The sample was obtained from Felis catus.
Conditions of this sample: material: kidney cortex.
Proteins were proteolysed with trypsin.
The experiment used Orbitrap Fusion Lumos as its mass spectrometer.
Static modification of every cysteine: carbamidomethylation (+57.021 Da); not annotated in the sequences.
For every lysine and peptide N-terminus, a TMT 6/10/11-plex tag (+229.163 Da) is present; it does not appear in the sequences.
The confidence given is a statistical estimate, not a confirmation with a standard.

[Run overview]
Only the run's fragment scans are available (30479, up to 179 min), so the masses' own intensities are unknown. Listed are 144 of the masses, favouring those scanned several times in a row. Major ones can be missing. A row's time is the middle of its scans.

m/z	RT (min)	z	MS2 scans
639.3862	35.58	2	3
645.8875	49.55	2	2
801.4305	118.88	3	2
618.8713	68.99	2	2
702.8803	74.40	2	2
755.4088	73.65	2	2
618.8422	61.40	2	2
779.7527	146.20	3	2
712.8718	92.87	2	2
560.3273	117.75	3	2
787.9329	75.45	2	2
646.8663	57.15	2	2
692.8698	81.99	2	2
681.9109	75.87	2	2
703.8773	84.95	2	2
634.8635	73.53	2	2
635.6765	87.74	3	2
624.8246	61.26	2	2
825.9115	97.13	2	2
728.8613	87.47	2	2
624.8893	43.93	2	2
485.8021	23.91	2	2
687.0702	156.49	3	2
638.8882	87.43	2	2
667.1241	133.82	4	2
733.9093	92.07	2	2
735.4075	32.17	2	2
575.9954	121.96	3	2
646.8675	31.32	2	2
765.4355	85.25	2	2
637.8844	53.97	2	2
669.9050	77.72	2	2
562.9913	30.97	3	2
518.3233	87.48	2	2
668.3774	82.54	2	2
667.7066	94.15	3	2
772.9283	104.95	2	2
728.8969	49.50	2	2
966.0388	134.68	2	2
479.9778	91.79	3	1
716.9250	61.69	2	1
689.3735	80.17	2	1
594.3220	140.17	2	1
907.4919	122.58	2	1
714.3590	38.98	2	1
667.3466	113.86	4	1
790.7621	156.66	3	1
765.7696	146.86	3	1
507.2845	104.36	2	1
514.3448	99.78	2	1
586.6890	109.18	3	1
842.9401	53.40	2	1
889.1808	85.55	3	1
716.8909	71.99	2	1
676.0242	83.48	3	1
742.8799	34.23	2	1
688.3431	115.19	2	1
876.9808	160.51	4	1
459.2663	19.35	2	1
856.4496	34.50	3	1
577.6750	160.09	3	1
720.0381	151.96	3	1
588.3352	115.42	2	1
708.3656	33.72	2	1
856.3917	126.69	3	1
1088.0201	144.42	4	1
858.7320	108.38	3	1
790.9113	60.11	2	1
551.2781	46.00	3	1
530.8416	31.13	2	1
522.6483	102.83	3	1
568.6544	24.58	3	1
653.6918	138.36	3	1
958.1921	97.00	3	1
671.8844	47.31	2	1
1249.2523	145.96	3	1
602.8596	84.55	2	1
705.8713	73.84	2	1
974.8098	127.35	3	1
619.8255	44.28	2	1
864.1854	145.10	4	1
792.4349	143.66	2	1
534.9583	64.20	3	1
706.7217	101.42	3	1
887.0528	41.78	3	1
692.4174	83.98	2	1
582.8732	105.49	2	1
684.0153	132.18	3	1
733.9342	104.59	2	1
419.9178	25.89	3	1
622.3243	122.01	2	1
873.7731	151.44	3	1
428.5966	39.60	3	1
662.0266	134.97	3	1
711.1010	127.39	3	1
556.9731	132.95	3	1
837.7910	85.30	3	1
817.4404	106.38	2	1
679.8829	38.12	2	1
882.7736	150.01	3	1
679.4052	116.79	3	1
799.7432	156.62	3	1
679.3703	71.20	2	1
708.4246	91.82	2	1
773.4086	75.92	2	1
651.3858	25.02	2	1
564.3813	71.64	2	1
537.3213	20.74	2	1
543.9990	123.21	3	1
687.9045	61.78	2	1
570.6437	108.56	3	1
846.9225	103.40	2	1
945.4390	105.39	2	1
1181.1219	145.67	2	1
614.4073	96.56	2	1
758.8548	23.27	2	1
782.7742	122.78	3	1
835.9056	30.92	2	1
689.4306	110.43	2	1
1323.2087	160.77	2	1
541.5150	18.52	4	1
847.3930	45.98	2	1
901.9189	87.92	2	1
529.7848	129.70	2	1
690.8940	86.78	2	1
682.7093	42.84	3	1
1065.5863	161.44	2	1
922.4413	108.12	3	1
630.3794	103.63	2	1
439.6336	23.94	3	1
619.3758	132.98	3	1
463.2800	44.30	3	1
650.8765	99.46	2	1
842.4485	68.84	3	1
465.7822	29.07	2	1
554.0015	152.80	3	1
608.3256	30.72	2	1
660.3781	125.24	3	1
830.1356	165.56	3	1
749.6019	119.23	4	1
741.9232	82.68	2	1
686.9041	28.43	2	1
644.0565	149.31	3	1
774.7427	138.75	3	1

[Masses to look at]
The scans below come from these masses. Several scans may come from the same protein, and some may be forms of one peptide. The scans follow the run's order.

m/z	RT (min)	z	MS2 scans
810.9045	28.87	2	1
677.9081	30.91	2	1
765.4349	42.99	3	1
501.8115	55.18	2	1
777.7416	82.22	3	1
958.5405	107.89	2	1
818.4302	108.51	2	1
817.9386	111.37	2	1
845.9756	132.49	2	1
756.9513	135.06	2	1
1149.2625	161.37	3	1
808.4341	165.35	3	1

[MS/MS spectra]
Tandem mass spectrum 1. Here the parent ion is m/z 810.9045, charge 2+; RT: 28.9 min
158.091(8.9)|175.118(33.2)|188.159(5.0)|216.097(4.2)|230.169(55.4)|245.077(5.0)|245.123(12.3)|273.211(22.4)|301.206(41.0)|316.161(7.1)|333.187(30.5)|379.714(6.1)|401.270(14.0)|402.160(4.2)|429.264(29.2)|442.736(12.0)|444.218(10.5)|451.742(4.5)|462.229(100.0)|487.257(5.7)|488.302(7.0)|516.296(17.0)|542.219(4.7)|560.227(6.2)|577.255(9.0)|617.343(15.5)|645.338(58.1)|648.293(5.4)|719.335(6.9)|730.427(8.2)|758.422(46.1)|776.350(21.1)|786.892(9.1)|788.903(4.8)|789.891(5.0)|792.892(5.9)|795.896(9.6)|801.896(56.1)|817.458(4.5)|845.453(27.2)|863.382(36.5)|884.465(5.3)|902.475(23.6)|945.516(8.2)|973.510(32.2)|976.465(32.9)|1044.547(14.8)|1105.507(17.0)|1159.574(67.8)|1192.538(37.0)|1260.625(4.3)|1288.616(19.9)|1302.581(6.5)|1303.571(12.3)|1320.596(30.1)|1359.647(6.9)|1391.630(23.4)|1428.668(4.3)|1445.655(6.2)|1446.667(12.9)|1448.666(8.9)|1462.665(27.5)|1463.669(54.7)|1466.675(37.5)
Likeliest peptide: AQSELSGAADEASR - 99%
Peaks accounted for: y4 (462.229), b10 (1159.574), b4 (645.338), p-H2O(2+) (801.896), tag ion (230.169), b5 (758.422), b1 (301.206), y12 (1192.538), y9 (863.382), y1 (175.118), y10 (976.465), b8 (973.510), y3 (333.187), y13 (1320.596), b2 (429.264), b6 (845.453), b7 (902.475), a1 (273.211), y8 (776.350), b11 (1288.616), y11 (1105.507), b3 (516.296), a4 (617.343), b9 (1044.547), a2 (401.270), y2-NH3 (245.123), y13-NH3 (1303.571), y4-H2O (444.218), y5 (577.255), y1-NH3 (158.091), a5 (730.427), a8 (945.516), y3-NH3 (316.161), a3 (488.302), b12 (1359.647), y7 (719.335), y13-H2O (1302.581), y5-NH3 (560.227), y6 (648.293), b7-H2O (884.465), internal DE (245.077), a6 (817.458), b13-H2O (1428.668), a11 (1260.625), internal QS (216.097)

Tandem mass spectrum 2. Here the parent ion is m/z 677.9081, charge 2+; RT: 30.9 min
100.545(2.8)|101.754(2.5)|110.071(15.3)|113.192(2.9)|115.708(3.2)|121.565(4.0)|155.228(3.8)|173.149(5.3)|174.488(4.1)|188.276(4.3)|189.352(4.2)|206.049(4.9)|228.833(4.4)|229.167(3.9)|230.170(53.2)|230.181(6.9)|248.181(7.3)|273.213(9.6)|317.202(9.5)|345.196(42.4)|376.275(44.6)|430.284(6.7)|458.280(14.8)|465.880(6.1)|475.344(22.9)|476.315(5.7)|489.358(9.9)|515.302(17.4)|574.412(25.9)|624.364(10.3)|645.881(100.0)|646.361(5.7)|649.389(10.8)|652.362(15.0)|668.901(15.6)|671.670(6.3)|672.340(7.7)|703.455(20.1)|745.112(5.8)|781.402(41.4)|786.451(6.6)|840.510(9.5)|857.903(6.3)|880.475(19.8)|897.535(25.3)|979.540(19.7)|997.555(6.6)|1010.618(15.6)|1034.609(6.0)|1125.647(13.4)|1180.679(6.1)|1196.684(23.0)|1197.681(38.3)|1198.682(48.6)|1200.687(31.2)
Likeliest peptide: DIGHEVVK - 99%
Peaks accounted for: tag ion (230.170), y1 (376.275), b1 (345.196), b5 (781.402), y3 (574.412), y6 (897.535), y2 (475.344), y4 (703.455), b6 (880.475), b7 (979.540), b3 (515.302), y7 (1010.618), p-H2O(2+) (668.901), imm H (110.071), b4 (652.362), b2 (458.280), a4 (624.364), y5 (840.510), a1 (317.202), a2 (430.284)

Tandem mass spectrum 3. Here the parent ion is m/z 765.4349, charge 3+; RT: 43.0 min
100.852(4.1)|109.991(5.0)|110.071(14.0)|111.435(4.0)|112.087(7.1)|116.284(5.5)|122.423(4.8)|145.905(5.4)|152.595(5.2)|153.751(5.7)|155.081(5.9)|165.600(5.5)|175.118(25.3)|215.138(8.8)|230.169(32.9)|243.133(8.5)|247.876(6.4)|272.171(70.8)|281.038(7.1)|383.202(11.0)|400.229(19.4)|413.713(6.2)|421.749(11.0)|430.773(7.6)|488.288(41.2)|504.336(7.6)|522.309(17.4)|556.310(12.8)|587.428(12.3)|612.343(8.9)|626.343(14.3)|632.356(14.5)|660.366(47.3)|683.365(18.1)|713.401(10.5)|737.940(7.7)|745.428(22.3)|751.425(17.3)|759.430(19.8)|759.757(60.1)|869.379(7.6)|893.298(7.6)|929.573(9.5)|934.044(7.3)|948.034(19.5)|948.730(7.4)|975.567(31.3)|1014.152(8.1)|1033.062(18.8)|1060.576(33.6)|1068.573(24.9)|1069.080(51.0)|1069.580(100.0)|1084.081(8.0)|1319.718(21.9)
Likeliest peptide: KICDFENATKPQR - 99%
Peaks accounted for: p-NH3(3+) (759.757), y9(2+) (660.366), b4(2+) (488.288), tag ion (230.169), b4 (975.567), y1 (175.118), y9 (1319.718), p-H2O(3+) (759.430), b10(2+) (948.034), y3 (400.229), b7(2+) (683.365), y7(2+) (522.309), b6(2+) (626.343), b1 (587.428), y3-NH3 (383.202), y6 (929.573), b3(2+) (430.773), imm R-NH3 (112.087)

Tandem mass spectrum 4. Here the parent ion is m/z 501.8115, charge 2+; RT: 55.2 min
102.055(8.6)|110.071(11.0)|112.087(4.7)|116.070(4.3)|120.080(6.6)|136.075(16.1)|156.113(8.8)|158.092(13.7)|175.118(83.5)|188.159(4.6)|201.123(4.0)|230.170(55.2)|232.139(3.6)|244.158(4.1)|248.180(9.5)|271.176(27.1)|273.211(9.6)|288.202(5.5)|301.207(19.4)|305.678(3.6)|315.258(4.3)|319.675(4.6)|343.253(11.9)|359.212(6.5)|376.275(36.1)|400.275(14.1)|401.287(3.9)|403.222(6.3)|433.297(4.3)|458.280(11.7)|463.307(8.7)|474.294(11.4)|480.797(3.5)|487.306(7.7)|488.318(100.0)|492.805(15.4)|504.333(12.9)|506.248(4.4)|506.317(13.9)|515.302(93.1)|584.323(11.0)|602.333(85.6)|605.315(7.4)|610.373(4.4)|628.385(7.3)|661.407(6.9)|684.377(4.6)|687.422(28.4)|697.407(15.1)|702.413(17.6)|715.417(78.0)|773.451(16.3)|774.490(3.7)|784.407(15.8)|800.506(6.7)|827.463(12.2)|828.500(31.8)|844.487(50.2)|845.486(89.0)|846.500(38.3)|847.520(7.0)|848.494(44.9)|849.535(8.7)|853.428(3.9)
Likeliest peptide: AVDSILR - 95%
Peaks accounted for: y4 (488.318), b3 (515.302), b4 (602.333), y1 (175.118), b5 (715.417), tag ion (230.170), b6 (828.500), a5 (687.422), y2-NH3 (271.176), b1 (301.207), y6 (702.413), p-H2O(2+) (492.805), b5-H2O (697.407), b2 (400.275), y1-NH3 (158.092), b4-H2O (584.323), a1 (273.211), a3 (487.306), a6 (800.506), y2 (288.202), imm R-NH3 (112.087), internal SI (201.123), y3 (401.287)

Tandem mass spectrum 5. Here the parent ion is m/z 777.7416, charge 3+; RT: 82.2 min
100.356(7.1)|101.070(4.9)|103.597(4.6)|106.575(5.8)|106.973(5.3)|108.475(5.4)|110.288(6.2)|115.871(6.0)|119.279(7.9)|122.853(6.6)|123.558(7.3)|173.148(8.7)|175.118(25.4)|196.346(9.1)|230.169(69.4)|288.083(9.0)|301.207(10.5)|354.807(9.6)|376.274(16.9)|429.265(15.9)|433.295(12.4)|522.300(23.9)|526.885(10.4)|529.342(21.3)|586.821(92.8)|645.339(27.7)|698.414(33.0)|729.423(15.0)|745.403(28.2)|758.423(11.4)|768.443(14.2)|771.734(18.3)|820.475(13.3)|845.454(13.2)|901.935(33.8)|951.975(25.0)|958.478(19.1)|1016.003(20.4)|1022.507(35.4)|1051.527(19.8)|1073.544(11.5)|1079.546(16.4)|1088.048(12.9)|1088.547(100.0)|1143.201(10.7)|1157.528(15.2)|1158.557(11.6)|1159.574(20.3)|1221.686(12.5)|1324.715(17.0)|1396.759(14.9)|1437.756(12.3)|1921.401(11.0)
Relative to scan 1, the neutral mass is about 710.41 Da heavier. Recurring here: that scan's b1, b2, b4, b5, b6, b10 and y1.
Likeliest peptide: AQSELSGAADEASRAEIQIR - 99%
Peaks accounted for: y10(2+) (586.821), tag ion (230.169), b18(2+) (1022.507), b16(2+) (901.935), b4 (645.339), y1 (175.118), y18(2+) (951.975), y9(2+) (522.300), y4 (529.342), y19(2+) (1016.003), b10 (1159.574), b17(2+) (958.478), p-H2O(3+) (771.734), b2 (429.265), y6 (729.423), b6 (845.454), b5 (758.423), b1 (301.207), imm Q (101.070)

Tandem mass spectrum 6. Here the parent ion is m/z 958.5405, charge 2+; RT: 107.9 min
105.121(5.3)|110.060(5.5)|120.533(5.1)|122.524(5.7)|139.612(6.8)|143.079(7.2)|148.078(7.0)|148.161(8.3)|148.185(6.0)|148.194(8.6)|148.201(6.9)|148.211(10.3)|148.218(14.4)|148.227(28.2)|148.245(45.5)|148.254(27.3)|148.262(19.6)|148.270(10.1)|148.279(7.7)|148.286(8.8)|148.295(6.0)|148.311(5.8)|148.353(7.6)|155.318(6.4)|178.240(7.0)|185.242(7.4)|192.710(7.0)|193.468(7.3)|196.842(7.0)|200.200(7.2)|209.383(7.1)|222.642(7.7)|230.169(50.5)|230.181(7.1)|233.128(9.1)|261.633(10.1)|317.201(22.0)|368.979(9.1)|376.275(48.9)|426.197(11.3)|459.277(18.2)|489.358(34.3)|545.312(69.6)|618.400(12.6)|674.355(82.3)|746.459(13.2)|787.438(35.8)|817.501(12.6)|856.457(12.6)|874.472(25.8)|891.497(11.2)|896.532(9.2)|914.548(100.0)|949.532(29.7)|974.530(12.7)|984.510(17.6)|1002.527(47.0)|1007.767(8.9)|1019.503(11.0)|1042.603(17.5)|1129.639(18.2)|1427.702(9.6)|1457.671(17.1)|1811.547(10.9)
Likeliest peptide: SLDEISQPAQELK - 99%
Peaks accounted for: y6 (914.548), b4 (674.355), b3 (545.312), tag ion (230.169), y1 (376.275), b7 (1002.527), b5 (787.438), y2 (489.358), p-H2O(2+) (949.532), b6 (874.472), b1 (317.201), y8 (1129.639), b7-H2O (984.510), y7 (1042.603), y4 (746.459), a7 (974.530), y5 (817.501), y3 (618.400), b6-H2O (856.457), internal PAQE (426.197), y6-H2O (896.532)

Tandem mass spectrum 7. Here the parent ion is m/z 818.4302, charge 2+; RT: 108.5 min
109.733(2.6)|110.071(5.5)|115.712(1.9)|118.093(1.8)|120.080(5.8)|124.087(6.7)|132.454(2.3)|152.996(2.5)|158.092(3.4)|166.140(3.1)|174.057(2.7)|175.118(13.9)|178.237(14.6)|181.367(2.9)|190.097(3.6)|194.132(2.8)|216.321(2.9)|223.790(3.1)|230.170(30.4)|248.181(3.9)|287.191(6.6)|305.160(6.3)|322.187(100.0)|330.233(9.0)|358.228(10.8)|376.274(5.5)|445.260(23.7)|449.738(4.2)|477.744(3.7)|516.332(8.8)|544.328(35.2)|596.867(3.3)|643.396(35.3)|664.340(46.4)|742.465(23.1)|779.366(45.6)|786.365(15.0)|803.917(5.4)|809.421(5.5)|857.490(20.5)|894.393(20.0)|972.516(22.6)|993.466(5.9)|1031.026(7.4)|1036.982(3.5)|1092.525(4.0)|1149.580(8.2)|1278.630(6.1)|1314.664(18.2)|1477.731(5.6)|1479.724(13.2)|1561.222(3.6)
Likeliest peptide: GASVVVN[Deamidated]DLGGDFR - 99%
Peaks accounted for: y2 (322.187), y6 (664.340), y7 (779.366), b5 (643.396), b4 (544.328), tag ion (230.170), b3 (445.260), b6 (742.465), b8 (972.516), b7 (857.490), y8 (894.393), b12 (1314.664), y1 (175.118), b2 (358.228), a2 (330.233), a4 (516.332), b1 (287.191), y2-NH3 (305.160), y12 (1278.630), y9 (993.466), imm F (120.080), p-H2O(2+) (809.421), y10 (1092.525), y1-NH3 (158.092)

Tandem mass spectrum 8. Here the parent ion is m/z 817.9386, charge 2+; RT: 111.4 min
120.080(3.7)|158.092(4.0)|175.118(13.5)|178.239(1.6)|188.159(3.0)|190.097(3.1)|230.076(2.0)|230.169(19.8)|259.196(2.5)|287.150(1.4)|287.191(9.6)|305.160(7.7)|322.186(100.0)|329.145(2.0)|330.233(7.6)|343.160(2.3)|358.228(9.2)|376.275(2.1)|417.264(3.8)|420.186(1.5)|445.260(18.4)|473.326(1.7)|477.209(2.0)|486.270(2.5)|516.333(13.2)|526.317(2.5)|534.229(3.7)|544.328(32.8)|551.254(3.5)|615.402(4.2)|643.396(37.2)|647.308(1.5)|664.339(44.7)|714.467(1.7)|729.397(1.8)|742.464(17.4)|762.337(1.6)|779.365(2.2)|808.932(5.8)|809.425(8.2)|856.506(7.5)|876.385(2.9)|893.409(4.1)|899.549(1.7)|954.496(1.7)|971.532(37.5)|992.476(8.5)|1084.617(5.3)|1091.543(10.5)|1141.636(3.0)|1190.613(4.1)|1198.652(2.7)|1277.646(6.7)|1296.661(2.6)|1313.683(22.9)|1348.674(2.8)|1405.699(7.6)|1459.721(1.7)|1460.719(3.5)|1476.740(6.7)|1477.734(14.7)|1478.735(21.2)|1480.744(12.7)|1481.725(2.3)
Against scan 7, this peptide measures about 0.98 Da lighter. The peaks in common include scan 7's b3, b4, b5, b6, y1, y2, y6 and y7. Shifted by that mass: scan 7's b7 to 856.506, b8 to 971.532, b12 to 1313.683, y8 to 893.409, y9 to 992.476.
Likeliest peptide: GASVVVNDLGGDFR - 99%
Peaks accounted for: y2 (322.186), y6 (664.339), b8 (971.532), b5 (643.396), b4 (544.328), b12 (1313.683), tag ion (230.169), b3 (445.260), b6 (742.464), y1 (175.118), a4 (516.333), y10 (1091.543), b1 (287.191), b2 (358.228), y9 (992.476), p-NH3(2+) (809.425), y2-NH3 (305.160), a2 (330.233), b7 (856.506), y12 (1277.646), p-H2O(2+) (808.932), b9 (1084.617), a5 (615.402), y11 (1190.613), y8 (893.409), y1-NH3 (158.092), a3 (417.264), y5-NH3 (534.229), imm F (120.080), y5 (551.254), b10 (1141.636), y8-NH3 (876.385), y13 (1348.674), b11 (1198.652), b12-NH3 (1296.661), b4-H2O (526.317), a1 (259.196), internal NDL (343.160), y7 (779.365), internal VND (329.145), y4-NH3 (477.209), internal ND (230.076), a6 (714.467), y7-NH3 (762.337), y3-NH3 (420.186), y6-NH3 (647.308)

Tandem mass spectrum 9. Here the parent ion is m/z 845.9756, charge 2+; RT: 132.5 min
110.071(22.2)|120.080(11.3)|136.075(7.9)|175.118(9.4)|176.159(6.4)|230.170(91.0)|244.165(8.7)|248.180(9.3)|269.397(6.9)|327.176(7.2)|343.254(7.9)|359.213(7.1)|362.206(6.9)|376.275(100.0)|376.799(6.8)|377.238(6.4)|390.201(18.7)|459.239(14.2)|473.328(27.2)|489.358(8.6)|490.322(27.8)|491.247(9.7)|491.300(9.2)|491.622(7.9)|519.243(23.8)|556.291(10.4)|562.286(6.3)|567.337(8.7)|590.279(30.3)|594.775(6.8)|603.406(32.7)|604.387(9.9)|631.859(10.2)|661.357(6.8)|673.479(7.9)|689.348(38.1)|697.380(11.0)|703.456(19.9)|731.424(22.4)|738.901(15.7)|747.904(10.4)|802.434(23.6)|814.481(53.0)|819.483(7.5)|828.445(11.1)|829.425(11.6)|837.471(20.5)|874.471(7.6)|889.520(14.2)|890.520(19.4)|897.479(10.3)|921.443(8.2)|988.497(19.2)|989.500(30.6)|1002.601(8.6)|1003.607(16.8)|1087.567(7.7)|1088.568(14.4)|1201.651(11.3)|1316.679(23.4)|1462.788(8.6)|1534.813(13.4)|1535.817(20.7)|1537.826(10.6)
Likeliest peptide: CEAVIADVLDK - 99%
Peaks accounted for: y1 (376.275), tag ion (230.170), b4 (689.348), b3 (590.279), b2 (519.243), b5 (802.434), y4 (703.456), b7 (988.497), b1 (390.201), y6 (889.520), y3 (604.387), a2 (491.247), y2 (491.300), y7 (1002.601), b8 (1087.567), a1 (362.206), a4 (661.357), a3 (562.286)

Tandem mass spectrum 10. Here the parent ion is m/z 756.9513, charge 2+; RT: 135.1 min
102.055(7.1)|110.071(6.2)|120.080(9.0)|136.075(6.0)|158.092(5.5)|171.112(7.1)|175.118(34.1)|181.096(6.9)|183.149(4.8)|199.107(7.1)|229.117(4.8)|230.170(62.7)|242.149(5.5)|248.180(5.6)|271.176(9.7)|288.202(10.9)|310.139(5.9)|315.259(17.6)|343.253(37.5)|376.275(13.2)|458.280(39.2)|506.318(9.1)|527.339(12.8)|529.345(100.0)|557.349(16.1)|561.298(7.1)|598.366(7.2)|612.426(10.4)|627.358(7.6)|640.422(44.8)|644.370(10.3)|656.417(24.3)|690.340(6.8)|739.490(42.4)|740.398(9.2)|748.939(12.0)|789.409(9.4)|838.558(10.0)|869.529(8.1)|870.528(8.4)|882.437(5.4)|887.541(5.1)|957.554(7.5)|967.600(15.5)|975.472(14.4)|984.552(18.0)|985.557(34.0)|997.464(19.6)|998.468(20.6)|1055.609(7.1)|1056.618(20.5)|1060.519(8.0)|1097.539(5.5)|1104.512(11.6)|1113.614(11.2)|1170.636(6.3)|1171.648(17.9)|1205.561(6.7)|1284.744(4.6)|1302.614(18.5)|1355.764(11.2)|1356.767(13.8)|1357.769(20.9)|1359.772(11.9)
Likeliest peptide: IDVVVNN[Deamidated]AGILR - 99%
Peaks accounted for: y5 (529.345), tag ion (230.170), b2 (458.280), b1 (343.253), y1 (175.118), b4 (656.417), b7 (984.552), a1 (315.259), b3 (557.349), y2 (288.202), y6 (644.370), y2-NH3 (271.176), b6+i (870.528), b6 (869.529), y11 (1170.636), y1-NH3 (158.092), internal AGI (242.149)

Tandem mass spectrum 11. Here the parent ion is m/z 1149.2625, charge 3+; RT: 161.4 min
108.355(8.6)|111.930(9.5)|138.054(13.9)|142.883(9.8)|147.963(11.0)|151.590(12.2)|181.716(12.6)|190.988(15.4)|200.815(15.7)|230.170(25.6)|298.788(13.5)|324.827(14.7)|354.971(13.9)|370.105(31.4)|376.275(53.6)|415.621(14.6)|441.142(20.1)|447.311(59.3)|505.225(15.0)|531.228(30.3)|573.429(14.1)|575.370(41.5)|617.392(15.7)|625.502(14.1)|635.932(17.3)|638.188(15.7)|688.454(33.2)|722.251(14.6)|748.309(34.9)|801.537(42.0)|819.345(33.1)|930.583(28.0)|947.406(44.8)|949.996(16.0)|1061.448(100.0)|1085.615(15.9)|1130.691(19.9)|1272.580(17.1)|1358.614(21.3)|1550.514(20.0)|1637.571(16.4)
Likeliest peptide: CDQDAQNPLSAGLQGASLMETVELLQAK - 90%
Peaks accounted for: b7 (1061.448), y2 (447.311), y1 (376.275), b6 (947.406), y5 (801.537), y3 (575.370), b4 (748.309), y4 (688.454), b5 (819.345), y6 (930.583), tag ion (230.170), b10 (1358.614), y8 (1130.691), b2 (505.225)

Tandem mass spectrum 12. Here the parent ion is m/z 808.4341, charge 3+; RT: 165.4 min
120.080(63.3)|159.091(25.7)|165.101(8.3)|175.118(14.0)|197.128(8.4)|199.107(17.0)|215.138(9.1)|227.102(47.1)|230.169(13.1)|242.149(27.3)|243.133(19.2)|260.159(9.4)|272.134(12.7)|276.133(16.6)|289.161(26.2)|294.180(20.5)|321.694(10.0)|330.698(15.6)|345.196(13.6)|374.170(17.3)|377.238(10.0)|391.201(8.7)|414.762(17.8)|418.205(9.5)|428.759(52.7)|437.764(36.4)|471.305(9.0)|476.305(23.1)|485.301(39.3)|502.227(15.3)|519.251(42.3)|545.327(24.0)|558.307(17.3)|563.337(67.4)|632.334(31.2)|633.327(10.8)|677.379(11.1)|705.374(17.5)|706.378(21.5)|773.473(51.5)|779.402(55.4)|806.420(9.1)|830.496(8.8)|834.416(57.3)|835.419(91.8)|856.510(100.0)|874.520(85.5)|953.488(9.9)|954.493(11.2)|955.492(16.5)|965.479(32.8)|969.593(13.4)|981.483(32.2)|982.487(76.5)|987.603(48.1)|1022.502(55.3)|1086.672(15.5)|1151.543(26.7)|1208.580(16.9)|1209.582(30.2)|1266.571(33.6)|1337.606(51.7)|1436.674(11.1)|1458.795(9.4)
Likeliest peptide: FVSPLTLVADEGWFITENR - 99%
Peaks accounted for: b6-H2O (856.510), b6 (874.520), b3 (563.337), imm F (120.080), y6 (779.402), y8 (1022.502), y11 (1337.606), b5 (773.473), b7 (987.603), y4 (519.251), y10 (1266.571), y7 (965.479), y5 (632.334), y9 (1151.543), y2 (289.161), imm W (159.091), b3-H2O (545.327), b2 (476.305), b8 (1086.672), y4-NH3 (502.227), y1 (175.118), b7-H2O (969.593), tag ion (230.169), y2-NH3 (272.134), y12 (1436.674), b1 (377.238), y3 (418.205), b12 (1458.795), internal LT (215.138), internal LT-H2O (197.128)
Another precursor seems to contribute: DVNFEFPEFQL/2 at m/z 807.41, with y2 (260.159), b3 (558.307), b4 (705.374), b5 (834.416), b6 (981.483)

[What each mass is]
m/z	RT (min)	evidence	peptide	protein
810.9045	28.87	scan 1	AQSELSGAADEASR	ATP5F1D
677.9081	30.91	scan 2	DIGHEVVK	HSD17B4
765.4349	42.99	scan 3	KICDFENATKPQR	HSD17B4
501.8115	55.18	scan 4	AVDSILR	ENPP6
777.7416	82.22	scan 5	AQSELSGAADEASRAEIQIR	ATP5F1D
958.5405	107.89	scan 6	SLDEISQPAQELK	COL6A3
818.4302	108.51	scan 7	GASVVVN[Deamidated]DLGGDFR	HSD17B4
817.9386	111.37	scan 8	GASVVVNDLGGDFR	HSD17B4
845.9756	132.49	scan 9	CEAVIADVLDK	HSD17B4
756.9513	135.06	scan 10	IDVVVNN[Deamidated]AGILR	HSD17B4
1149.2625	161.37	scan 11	CDQDAQNPLSAGLQGASLMETVELLQAK	DCTN2
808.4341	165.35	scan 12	FVSPLTLVADEGWFITENR	ENPP6

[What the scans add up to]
- Scans 1 and 5: 2 peptides of ATP synthase F(1) complex subunit delta, mitochondrial (ATP5F1D, A0ABI7ZYB1). These scans cover residues 193-212 of its 230 residues.
- Scans 2, 3, 7, 8, 9 and 10: 5 peptides of Hydroxysteroid 17-beta dehydrogenase 4 (HSD17B4, A0ABI7YJV5). These scans cover residues 34-47, 94-105, 276-288, 426-436 and 638-645 of its 737 residues.
- Scans 4 and 12: 2 peptides of glycerophosphocholine cholinephosphodiesterase (ENPP6, A0ABI7WY19). These scans cover residues 268-274 and 371-389 of its 496 residues.